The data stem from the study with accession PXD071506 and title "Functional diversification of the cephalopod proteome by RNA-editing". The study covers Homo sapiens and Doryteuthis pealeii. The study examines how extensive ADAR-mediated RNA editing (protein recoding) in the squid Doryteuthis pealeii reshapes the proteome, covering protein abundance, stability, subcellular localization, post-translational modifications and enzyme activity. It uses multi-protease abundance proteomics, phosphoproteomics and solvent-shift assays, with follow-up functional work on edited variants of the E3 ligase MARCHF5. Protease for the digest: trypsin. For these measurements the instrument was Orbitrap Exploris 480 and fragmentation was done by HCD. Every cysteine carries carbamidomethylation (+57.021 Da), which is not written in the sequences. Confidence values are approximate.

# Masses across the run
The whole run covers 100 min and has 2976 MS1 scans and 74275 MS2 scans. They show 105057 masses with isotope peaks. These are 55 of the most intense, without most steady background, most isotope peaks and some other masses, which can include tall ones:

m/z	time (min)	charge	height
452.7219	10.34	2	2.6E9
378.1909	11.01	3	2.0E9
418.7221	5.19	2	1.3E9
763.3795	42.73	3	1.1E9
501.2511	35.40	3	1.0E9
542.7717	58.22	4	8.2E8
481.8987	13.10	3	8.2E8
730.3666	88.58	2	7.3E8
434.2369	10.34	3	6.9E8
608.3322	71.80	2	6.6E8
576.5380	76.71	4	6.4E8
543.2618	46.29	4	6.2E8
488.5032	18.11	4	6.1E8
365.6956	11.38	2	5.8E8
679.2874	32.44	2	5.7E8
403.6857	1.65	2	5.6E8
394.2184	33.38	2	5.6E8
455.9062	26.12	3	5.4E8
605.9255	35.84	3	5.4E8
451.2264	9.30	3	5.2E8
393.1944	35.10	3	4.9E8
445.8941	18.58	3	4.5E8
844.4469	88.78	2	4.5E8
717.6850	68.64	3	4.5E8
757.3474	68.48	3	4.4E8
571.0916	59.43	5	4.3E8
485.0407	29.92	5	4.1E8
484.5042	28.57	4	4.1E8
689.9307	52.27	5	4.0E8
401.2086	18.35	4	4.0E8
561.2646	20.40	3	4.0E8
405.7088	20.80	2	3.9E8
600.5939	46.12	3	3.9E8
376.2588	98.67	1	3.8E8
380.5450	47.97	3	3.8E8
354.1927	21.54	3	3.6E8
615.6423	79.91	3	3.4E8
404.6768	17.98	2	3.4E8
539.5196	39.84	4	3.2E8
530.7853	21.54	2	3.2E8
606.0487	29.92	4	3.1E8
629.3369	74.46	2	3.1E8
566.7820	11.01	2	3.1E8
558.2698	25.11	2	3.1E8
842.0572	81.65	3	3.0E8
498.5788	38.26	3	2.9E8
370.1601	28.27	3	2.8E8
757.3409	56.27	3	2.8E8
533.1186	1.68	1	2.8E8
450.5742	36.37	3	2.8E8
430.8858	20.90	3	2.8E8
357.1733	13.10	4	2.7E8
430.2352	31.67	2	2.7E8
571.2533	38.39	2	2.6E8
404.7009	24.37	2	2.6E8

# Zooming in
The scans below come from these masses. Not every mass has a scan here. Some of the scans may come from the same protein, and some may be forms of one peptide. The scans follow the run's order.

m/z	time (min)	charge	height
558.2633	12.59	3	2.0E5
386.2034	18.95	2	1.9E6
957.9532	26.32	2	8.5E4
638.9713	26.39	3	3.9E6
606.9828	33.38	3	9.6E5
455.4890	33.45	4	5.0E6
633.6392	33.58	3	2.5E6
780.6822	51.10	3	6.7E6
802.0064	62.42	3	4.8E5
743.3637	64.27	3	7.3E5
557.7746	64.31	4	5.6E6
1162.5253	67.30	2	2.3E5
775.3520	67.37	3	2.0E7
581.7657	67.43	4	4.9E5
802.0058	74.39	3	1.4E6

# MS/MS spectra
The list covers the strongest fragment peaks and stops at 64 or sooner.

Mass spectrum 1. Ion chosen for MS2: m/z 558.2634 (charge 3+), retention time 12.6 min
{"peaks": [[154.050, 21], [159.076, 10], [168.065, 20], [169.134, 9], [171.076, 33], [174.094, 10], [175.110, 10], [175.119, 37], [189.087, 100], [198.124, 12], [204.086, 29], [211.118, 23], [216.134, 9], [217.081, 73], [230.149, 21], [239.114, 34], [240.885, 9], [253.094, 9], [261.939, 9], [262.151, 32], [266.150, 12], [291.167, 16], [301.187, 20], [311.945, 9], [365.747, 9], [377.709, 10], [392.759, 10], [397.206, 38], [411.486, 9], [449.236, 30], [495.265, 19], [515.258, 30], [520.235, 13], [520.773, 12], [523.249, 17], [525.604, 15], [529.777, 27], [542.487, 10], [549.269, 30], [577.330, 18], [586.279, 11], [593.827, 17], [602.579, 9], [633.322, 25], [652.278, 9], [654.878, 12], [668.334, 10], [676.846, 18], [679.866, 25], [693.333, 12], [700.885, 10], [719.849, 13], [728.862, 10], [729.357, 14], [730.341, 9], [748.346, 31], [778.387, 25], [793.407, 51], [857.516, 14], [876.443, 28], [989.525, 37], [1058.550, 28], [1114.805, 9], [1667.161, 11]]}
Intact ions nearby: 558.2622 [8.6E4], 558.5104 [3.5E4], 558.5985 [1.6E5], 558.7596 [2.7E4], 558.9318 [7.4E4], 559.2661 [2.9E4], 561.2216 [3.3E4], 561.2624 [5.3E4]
Assigned peaks: 291.167 y3+; 449.236 y5+; 577.330 y6+; 793.407 y8+; 397.206 y8++; 989.525 y10+; 495.265 y10++; 693.333 y13++; 728.862 y14++; 217.081 b2+; 216.134 y2-H2O+; 1058.550 y11-H3PO4+; 529.777 y11-H3PO4++; 593.827 y12-H3PO4++; 679.866 y14-H3PO4++; 719.849 y14-H2O++; 586.279 b6-H3PO4+; 189.087 a2+; 525.604 prec-H3PO4+++; 159.076 int SA; 230.149 int TK; 301.187 int ATK; 729.357 y14++ M+1
Hits:
- SEATKS(ph)PVSEKSAGSK (0.99)
Source protein: Neurofilament protein (NF220, Q25388, Doryteuthis pealeii)

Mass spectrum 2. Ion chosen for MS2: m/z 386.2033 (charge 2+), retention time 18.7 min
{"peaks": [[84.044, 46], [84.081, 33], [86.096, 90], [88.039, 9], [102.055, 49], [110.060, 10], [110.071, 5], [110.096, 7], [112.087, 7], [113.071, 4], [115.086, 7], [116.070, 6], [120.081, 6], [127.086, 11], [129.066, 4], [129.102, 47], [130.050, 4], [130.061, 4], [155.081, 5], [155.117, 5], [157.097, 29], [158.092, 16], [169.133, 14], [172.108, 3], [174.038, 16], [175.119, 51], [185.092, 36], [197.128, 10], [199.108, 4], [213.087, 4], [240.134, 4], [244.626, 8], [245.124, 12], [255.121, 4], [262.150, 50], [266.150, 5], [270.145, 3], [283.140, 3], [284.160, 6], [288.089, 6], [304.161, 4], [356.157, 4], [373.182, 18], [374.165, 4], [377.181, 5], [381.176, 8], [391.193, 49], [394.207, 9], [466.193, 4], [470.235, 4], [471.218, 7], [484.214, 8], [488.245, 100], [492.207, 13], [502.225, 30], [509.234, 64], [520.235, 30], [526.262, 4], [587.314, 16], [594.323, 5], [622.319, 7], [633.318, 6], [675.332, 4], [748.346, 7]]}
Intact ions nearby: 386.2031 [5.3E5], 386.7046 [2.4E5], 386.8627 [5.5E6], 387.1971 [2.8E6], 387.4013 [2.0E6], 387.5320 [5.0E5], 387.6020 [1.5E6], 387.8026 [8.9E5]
Assigned peaks: 175.119 y1+; 304.161 y2+; 391.193 y3+; 488.245 y4+; 244.626 y4++; 587.314 y5+; 185.092 b2+; 284.160 b3+; 158.092 y1-NH3+; 373.182 y3-H2O+; 374.165 y3-NH3+; 470.235 y4-H2O+; 471.218 y4-NH3+; 266.150 b3-H2O+; 157.097 a2+; 84.044 immonium E-H2O; 102.055 immonium E; 112.087 immonium R-NH3
Hits:
- SPVPSER (0.99)
Source protein: Neurofilament protein (NF220, Q25388, Doryteuthis pealeii)

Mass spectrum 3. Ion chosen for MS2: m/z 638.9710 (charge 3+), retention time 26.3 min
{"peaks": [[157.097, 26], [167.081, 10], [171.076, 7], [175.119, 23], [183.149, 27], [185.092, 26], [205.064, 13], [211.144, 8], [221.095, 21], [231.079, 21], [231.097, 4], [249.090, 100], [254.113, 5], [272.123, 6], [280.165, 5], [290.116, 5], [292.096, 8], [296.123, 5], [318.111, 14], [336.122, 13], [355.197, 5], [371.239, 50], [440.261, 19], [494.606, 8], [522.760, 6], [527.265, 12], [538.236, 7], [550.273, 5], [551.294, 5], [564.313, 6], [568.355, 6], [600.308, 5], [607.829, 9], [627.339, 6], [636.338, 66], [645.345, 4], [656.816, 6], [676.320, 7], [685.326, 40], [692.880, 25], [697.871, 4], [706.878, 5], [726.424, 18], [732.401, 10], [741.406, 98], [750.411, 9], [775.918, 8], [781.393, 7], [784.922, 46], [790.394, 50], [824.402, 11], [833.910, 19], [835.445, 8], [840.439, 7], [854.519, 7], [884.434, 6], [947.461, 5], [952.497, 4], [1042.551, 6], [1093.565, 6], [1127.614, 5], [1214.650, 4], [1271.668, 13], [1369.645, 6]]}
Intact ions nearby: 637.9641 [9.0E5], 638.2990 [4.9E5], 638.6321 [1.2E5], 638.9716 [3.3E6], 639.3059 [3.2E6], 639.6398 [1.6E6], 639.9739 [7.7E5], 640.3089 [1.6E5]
Assigned peaks: 175.119 y1+; 371.239 y3+; 538.236 y4+; 824.402 y7+; 952.497 y8+; 656.816 y12++; 1369.645 y13+; 685.326 y13++; 790.394 y15++; 527.265 y15+++; 833.910 y16++; 884.434 y17++; 249.090 b2+; 336.122 b3+; 440.261 y4-H3PO4+; 568.355 y5-H3PO4+; 726.424 y7-H3PO4+; 854.519 y8-H3PO4+; 1127.614 y11-H3PO4+; 564.313 y11-H3PO4++; 1214.650 y12-H3PO4+; 607.829 y12-H3PO4++; 1271.668 y13-H3PO4+; 636.338 y13-H3PO4++; 676.320 y13-H2O++; 692.880 y14-H3PO4++; 741.406 y15-H3PO4++; 781.393 y15-H2O++; 784.922 y16-H3PO4++; 835.445 y17-H3PO4++; 185.092 b2-CH4SO+; 231.079 b2-H2O+; 272.123 b3-CH4SO+; 318.111 b3-H2O+; 221.095 a2+; 183.149 int PI-CO; 211.144 int PI; 355.197 int SPIG
Hits:
- M(ox)TSPIGSGSEKSAKS(ph)PVR (0.99)
Source protein: Neurofilament protein (NF220, Q25388, Doryteuthis pealeii)

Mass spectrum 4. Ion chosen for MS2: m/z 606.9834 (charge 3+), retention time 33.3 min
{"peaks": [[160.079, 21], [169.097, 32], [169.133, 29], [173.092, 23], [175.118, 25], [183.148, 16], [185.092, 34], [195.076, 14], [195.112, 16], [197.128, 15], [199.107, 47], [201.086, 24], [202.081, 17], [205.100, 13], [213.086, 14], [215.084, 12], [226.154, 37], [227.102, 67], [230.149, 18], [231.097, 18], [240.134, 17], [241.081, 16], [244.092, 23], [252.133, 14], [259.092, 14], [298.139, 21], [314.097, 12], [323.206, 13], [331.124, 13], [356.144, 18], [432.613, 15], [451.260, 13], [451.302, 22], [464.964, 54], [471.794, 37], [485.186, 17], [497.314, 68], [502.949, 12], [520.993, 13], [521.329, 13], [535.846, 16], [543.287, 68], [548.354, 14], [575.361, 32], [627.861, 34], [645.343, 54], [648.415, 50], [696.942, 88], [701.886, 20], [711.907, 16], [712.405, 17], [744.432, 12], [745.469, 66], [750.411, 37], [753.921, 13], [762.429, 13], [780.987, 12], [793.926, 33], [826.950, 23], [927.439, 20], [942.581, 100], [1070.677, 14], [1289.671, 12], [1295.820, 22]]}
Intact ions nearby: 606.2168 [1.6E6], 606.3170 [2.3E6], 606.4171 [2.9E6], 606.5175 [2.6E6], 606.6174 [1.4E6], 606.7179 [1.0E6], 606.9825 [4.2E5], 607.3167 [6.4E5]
Assigned peaks: 175.118 y1+; 744.432 y7+; 1289.671 y13+; 645.343 y13++; 701.886 y14++; 750.411 y15++; 793.926 y16++; 215.084 b2-H2O+; 205.100 a2+
Hits:
- MTSPIGSGSEKSAKSPVR (0.90)
Source protein: Neurofilament protein (NF220, Q25388, Doryteuthis pealeii)

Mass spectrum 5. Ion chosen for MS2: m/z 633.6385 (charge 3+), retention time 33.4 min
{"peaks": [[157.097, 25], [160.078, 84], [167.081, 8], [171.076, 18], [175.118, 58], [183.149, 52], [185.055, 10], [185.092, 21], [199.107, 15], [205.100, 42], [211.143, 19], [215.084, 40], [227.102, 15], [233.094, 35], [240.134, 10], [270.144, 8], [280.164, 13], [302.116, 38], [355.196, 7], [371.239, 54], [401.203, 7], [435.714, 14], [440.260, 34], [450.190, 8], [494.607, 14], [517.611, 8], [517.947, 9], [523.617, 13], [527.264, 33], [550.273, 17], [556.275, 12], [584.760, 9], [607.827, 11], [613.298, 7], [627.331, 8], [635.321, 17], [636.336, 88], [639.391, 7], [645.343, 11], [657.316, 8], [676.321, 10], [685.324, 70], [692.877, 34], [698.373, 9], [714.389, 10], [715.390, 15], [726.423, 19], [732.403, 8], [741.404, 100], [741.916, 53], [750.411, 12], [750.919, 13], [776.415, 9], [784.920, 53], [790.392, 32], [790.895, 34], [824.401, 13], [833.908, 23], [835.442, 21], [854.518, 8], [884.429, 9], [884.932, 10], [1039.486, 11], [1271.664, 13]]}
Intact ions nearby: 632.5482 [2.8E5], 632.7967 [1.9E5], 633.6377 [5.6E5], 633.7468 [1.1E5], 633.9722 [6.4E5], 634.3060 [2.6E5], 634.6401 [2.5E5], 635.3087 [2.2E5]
Relative to scan 3, this peptide measures about 16.00 Da lighter. The peaks in common include that scan's y1+, y3+, y7+, y13++, y15++, y15+++, y16++ and y17++. Shifted by that mass: scan 3's b2+ to 233.094.
Assigned peaks: 175.118 y1+; 371.239 y3+; 824.401 y7+; 613.298 y11++; 685.324 y13++; 790.392 y15++; 527.264 y15+++; 833.908 y16++; 556.275 y16+++; 884.429 y17++; 233.094 b2+; 440.260 y4-H3PO4+; 639.391 y6-H3PO4+; 726.423 y7-H3PO4+; 854.518 y8-H3PO4+; 607.827 y12-H3PO4++; 1271.664 y13-H3PO4+; 636.336 y13-H3PO4++; 676.321 y13-H2O++; 692.877 y14-H3PO4++; 741.404 y15-H3PO4++; 784.920 y16-H3PO4++; 835.442 y17-H3PO4++; 215.084 b2-H2O+; 302.116 b3-H2O+; 205.100 a2+; 157.097 int SP-CO; 167.081 int SP-H2O; 183.149 int PI-CO; 185.092 int SP; 211.143 int PI; 355.196 int SPIG; 790.895 y15++ M+1; 884.932 y17++ M+1
Hits:
- MTSPIGSGSEKSAKS(ph)PVR (0.99)
Source protein: Neurofilament protein (NF220, Q25388, Doryteuthis pealeii)

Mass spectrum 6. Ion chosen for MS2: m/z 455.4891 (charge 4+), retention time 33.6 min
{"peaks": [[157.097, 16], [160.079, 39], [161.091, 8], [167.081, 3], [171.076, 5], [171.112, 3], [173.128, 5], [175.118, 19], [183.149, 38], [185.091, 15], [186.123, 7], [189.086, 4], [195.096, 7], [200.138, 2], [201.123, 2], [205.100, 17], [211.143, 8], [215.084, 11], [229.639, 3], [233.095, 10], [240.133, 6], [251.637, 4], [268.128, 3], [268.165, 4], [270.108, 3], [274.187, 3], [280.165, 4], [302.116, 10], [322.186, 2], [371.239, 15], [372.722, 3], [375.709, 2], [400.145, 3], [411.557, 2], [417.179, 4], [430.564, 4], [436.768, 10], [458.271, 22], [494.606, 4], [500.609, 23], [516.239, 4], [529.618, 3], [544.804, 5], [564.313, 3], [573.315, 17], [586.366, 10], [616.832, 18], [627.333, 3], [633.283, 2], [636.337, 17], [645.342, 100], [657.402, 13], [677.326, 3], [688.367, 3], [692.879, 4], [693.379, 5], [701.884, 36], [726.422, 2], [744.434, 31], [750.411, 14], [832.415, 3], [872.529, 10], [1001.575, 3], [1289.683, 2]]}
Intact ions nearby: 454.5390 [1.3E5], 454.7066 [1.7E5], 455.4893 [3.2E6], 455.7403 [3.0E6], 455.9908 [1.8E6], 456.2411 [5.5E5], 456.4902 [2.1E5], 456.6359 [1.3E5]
The same neutral mass as scan 4, in a different charge state and at about the same time. The peaks in common include scan 4's y1+, y7+, y13+, y13++, y14++ and y15++.
Assigned peaks: 175.118 y1+; 274.187 y2+; 371.239 y3+; 186.123 y3++; 458.271 y4+; 229.639 y4++; 586.366 y5+; 657.402 y6+; 744.434 y7+; 372.722 y7++; 872.529 y8+; 436.768 y8++; 1001.575 y9+; 544.804 y10++; 573.315 y11++; 616.832 y12++; 411.557 y12+++; 1289.683 y13+; 645.342 y13++; 430.564 y13+++; 701.884 y14++; 750.411 y15++; 500.609 y15+++; 375.709 y15++++; 529.618 y16+++; 233.095 b2+; 417.179 b4+; 726.422 y7-H2O+; 564.313 y11-H2O++; 636.337 y13-H2O++; 692.879 y14-H2O++; 215.084 b2-H2O+; 302.116 b3-H2O+; 205.100 a2+; 157.097 int SP-CO; 161.091 int TS-CO; 167.081 int SP-H2O; 171.076 int TS-H2O; 171.112 int IG; 183.149 int PI-CO; 185.091 int SP; 189.086 int TS; 200.138 int AK; 211.143 int PI; 268.165 int PIG; 693.379 y14-H2O++ M+1
Hits:
- MTSPIGSGSEKSAKSPVR (0.99)
Source protein: Neurofilament protein (NF220, Q25388, Doryteuthis pealeii)

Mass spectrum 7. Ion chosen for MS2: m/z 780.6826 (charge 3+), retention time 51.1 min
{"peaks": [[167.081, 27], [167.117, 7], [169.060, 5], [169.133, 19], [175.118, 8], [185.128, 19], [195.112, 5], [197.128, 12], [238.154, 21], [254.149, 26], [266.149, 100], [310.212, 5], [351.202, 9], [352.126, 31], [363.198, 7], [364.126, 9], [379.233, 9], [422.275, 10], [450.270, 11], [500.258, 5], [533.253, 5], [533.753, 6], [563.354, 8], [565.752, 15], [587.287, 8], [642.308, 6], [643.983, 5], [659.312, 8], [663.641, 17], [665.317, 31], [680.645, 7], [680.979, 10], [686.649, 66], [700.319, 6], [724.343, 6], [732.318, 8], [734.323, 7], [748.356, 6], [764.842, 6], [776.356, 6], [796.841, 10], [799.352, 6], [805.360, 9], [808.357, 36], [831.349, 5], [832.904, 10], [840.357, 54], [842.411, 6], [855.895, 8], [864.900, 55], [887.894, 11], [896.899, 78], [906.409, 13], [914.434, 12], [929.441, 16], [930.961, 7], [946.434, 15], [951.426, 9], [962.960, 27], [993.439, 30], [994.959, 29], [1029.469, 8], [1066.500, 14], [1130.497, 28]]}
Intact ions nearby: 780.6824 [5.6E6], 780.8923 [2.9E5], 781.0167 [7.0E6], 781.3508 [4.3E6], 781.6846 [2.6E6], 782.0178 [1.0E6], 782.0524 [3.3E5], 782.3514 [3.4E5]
Assigned peaks: 175.118 y1+; 363.198 y3+; 500.258 y4+; 587.287 y5+; 734.323 y6+; 805.360 y7+; 906.409 y8+; 993.439 y9+; 1130.497 y10+; 565.752 y10++; 732.318 y13++; 796.841 y14++; 840.357 y15++; 896.899 y16++; 946.434 y17++; 994.959 y18++; 663.641 y18+++; 185.128 b2+; 352.126 b3+; 748.356 b7+; 842.411 y8-CH4SO+; 929.441 y9-CH4SO+; 1066.500 y10-CH4SO+; 533.753 y10-CH4SO++; 700.319 y13-CH4SO++; 764.842 y14-CH4SO++; 808.357 y15-CH4SO++; 831.349 y15-H2O++; 864.900 y16-CH4SO++; 887.894 y16-H2O++; 914.434 y17-CH4SO++; 962.960 y18-CH4SO++; 1029.469 y19-H3PO4++; 167.117 b2-H2O+; 254.149 b3-H3PO4+; 351.202 b4-H3PO4+; 450.270 b5-H3PO4+; 563.354 b6-H3PO4+; 169.133 int PV-CO; 197.128 int PV; 310.212 int PVL; 364.126 int S(ph)PV
Hits:
- ALS(ph)PVLSEM(ox)SVHSTAM(ox)SHTSR (0.99)
Source protein: Neurofilament protein (NF220, Q25388, Doryteuthis pealeii)

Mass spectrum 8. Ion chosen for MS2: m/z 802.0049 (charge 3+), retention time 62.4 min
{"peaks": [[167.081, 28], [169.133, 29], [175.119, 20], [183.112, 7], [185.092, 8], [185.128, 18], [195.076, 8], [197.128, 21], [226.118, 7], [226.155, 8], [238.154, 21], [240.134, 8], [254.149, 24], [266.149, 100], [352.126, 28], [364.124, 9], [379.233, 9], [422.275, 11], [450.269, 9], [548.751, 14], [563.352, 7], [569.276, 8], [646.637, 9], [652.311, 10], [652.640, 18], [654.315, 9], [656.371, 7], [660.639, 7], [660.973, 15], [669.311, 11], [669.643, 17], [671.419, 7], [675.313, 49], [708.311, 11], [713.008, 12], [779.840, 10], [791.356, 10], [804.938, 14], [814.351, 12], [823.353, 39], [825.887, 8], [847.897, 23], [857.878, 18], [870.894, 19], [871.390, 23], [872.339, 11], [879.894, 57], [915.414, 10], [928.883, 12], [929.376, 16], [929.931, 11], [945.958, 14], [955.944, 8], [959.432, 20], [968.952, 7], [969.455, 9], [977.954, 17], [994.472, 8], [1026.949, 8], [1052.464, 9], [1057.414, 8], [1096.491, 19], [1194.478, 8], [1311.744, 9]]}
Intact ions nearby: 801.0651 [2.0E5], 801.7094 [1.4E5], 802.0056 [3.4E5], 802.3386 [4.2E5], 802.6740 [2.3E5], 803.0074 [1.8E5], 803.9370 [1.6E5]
Compared with scan 7, this peptide measures about 63.97 Da heavier. Shared peaks include that scan's b2+, b3+ and y1+. Moved by the same mass, divided by the ion's charge: that scan's y9+ to 1057.414, y10+ to 1194.478, y15++ to 872.339, y16++ to 928.883, y18++ to 1026.949.
Assigned peaks: 175.119 y1+; 1057.414 y9+; 1194.478 y10+; 872.339 y15++; 928.883 y16++; 1026.949 y18++; 185.128 b2+; 352.126 b3+; 569.276 y5-H3PO4+; 959.432 y9-H3PO4+; 1096.491 y10-H3PO4+; 548.751 y10-H3PO4++; 779.840 y14-H3PO4++; 823.353 y15-H3PO4++; 879.894 y16-H3PO4++; 977.954 y18-H3PO4++; 254.149 b3-H3PO4+; 450.269 b5-H3PO4+; 563.352 b6-H3PO4+; 364.124 int S(ph)PV
Hits:
- ALS(ph)PVLSEM(ox)SVHSTAMS(ph)HTSR (0.55)
- ALS(ph)PVLSEM(ox)SVHSTAMSHTS(ph)R (0.15)
- ALS(ph)PVLSEM(ox)SVHS(ph)TAMSHTSR (0.05)
- ALS(ph)PVLSEM(ox)SVHSTAMSHT(ph)SR (0.05)
Too few site-determining ions to place the modification firmly.
Source protein: Neurofilament protein (NF220, Q25388, Doryteuthis pealeii)

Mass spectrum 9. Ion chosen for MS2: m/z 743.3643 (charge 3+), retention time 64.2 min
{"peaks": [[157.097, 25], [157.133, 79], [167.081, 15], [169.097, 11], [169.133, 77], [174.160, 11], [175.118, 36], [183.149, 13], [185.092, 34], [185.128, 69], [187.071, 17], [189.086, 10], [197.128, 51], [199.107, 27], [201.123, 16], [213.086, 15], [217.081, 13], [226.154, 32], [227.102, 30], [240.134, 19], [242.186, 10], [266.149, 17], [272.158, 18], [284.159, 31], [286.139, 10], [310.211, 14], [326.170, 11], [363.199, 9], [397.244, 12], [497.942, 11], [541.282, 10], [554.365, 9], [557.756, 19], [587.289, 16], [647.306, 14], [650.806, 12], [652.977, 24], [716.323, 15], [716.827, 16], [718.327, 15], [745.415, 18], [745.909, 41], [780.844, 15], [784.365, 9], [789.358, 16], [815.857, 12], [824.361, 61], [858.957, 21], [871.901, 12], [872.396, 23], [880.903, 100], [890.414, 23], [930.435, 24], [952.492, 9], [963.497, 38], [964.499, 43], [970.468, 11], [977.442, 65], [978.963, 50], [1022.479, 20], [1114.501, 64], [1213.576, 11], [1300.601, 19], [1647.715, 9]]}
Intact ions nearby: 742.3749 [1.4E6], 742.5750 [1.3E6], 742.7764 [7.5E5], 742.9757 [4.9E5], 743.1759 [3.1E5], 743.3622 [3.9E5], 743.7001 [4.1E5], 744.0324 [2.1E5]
Relative to scan 7, the neutral mass is about 111.95 Da lighter. Recurring here: scan 7's b2+, y1+, y3+ and y5+.
Assigned peaks: 175.118 y1+; 363.199 y3+; 587.289 y5+; 718.327 y6+; 789.358 y7+; 890.414 y8+; 977.442 y9+; 1114.501 y10+; 557.756 y10++; 1213.576 y11+; 1300.601 y12+; 650.806 y12++; 716.323 y13++; 780.844 y14++; 1647.715 y15+; 824.361 y15++; 880.903 y16++; 930.435 y17++; 978.963 y18++; 652.977 y18+++; 1022.479 y19++; 185.128 b2+; 272.158 b3+; 872.396 y8-H2O+; 871.901 y16-H2O++; 157.133 a2+; 157.097 int SP-CO; 167.081 int SP-H2O; 169.133 int PV-CO; 185.092 int SP; 189.086 int ST; 197.128 int PV; 201.123 int LS; 217.081 int SE; 266.149 int SPV-H2O; 284.159 int SPV; 310.211 int PVL; 397.244 int LSPV; 716.827 y13++ M+1
Hits:
- ALSPVLSEMSVHSTAMSHTSR (0.99)
Source protein: Neurofilament protein (NF220, Q25388, Doryteuthis pealeii)

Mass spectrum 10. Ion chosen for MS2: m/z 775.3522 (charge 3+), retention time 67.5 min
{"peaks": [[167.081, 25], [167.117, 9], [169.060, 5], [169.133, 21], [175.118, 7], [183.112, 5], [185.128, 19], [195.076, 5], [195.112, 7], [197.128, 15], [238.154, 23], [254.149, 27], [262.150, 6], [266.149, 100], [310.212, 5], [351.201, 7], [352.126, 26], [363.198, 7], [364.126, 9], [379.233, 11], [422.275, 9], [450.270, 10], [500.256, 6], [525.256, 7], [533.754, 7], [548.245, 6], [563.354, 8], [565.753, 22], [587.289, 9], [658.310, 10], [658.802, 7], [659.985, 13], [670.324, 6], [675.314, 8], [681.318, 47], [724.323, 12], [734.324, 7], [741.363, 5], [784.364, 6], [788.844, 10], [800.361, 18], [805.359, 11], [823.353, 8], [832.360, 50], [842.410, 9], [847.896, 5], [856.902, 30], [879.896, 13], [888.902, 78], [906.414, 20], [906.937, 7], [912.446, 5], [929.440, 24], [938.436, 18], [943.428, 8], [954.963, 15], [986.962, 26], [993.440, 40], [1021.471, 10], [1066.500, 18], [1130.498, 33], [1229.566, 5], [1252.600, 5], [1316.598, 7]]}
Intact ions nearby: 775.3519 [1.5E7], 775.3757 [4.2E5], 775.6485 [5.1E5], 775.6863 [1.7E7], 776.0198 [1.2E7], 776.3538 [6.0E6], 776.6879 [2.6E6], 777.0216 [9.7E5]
Compared with scan 7, the neutral mass is about 15.99 Da lighter. Recurring here: scan 7's y4+, y5+, y6+, y7+, y8+, y9+, y10+ and y10++. Moved by the same mass, divided by the ion's charge: scan 7's y13++ to 724.323, y14++ to 788.844, y15++ to 832.360, y16++ to 888.902, y17++ to 938.436.
Assigned peaks: 175.118 y1+; 262.150 y2+; 363.198 y3+; 500.256 y4+; 587.289 y5+; 734.324 y6+; 805.359 y7+; 906.414 y8+; 993.440 y9+; 1130.498 y10+; 565.753 y10++; 1229.566 y11+; 1316.598 y12+; 658.802 y12++; 724.323 y13++; 788.844 y14++; 832.360 y15++; 888.902 y16++; 938.436 y17++; 986.962 y18++; 658.310 y18+++; 185.128 b2+; 352.126 b3+; 548.245 b5+; 670.324 y6-CH4SO+; 741.363 y7-CH4SO+; 842.410 y8-CH4SO+; 929.440 y9-CH4SO+; 1066.500 y10-CH4SO+; 533.754 y10-CH4SO++; 1252.600 y12-CH4SO+; 800.361 y15-CH4SO++; 823.353 y15-H2O++; 856.902 y16-CH4SO++; 879.896 y16-H2O++; 954.963 y18-CH4SO++; 1021.471 y19-H3PO4++; 167.117 b2-H2O+; 254.149 b3-H3PO4+; 351.201 b4-H3PO4+; 450.270 b5-H3PO4+; 563.354 b6-H3PO4+; 169.133 int PV-CO; 197.128 int PV; 310.212 int PVL; 364.126 int S(ph)PV
Hits:
- ALS(ph)PVLSEMSVHSTAM(ox)SHTSR (0.99)
Source protein: Neurofilament protein (NF220, Q25388, Doryteuthis pealeii)

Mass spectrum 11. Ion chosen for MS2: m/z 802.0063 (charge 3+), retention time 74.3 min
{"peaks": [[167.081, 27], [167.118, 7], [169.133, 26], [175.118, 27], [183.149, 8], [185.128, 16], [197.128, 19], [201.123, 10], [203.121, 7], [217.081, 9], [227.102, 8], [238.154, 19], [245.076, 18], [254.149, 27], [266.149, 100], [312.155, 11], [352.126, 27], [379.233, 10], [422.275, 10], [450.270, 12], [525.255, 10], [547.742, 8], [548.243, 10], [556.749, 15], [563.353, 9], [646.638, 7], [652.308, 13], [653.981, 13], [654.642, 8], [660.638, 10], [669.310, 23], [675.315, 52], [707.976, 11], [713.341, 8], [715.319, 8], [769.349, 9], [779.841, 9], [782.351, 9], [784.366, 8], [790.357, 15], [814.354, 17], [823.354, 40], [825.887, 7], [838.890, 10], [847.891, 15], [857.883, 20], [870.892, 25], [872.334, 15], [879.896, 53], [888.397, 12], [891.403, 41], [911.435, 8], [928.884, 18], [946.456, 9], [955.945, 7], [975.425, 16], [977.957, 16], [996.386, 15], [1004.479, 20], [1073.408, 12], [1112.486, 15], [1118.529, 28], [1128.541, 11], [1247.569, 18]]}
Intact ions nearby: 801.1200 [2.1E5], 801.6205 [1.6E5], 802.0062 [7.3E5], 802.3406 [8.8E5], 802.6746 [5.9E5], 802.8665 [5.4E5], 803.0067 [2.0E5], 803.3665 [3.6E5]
Against scan 7, this peptide measures about 63.97 Da heavier. The peaks in common include scan 7's b2+, b3+ and y1+. Moved by the same mass, divided by the ion's charge: that scan's y15++ to 872.334, y16++ to 928.884.
Assigned peaks: 175.118 y1+; 1073.408 y9+; 872.334 y15++; 928.884 y16++; 185.128 b2+; 352.126 b3+; 548.243 b5+; 888.397 y8-H3PO4+; 975.425 y9-H3PO4+; 1112.486 y10-H3PO4+; 556.749 y10-H3PO4++; 715.319 y13-H3PO4++; 779.841 y14-H3PO4++; 823.354 y15-H3PO4++; 879.896 y16-H3PO4++; 977.957 y18-H3PO4++; 167.118 b2-H2O+; 254.149 b3-H3PO4+; 450.270 b5-H3PO4+; 563.353 b6-H3PO4+; 769.349 prec-H3PO4+++
Hits:
- ALS(ph)PVLSEMSVHSTAM(ox)S(ph)HTSR (0.55)
- ALS(ph)PVLSEMSVHSTAM(ox)SHTS(ph)R (0.20)
- ALS(ph)PVLSEMSVHST(ph)AM(ox)SHTSR (0.10)
- ALS(ph)PVLSEMSVHSTAM(ox)SHT(ph)SR (0.10)
Too few site-determining ions to place the modification firmly.
Source protein: Neurofilament protein (NF220, Q25388, Doryteuthis pealeii)

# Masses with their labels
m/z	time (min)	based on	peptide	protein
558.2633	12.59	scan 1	SEATKS(ph)PVSEKSAGSK	NF220
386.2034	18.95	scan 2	SPVPSER	NF220
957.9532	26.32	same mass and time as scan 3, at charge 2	M(ox)TSPIGSGSEKSAKS(ph)PVR	NF220
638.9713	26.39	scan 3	M(ox)TSPIGSGSEKSAKS(ph)PVR	NF220
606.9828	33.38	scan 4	MTSPIGSGSEKSAKSPVR	NF220
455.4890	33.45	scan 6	MTSPIGSGSEKSAKSPVR	NF220
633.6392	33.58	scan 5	MTSPIGSGSEKSAKS(ph)PVR	NF220
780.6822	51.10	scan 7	ALS(ph)PVLSEM(ox)SVHSTAM(ox)SHTSR	NF220
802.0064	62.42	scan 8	ALS(ph)PVLSEM(ox)SVHSTAMS(ph)HTSR (site uncertain)	NF220
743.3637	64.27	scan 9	ALSPVLSEMSVHSTAMSHTSR	NF220
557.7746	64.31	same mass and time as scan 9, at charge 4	ALSPVLSEMSVHSTAMSHTSR	NF220
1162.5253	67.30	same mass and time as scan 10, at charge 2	ALS(ph)PVLSEMSVHSTAM(ox)SHTSR	NF220
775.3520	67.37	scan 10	ALS(ph)PVLSEMSVHSTAM(ox)SHTSR	NF220
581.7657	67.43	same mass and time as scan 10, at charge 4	ALS(ph)PVLSEMSVHSTAM(ox)SHTSR	NF220
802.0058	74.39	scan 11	ALS(ph)PVLSEMSVHSTAM(ox)S(ph)HTSR (site uncertain)	NF220

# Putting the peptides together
- Scans 1, 2, 3, 4, 5, 6, 7, 8, 9, 10 and 11: 4 peptides of Neurofilament protein (NF220, Q25388, Doryteuthis pealeii). These scans cover residues 715-748 and 751-778 of its 1200 residues.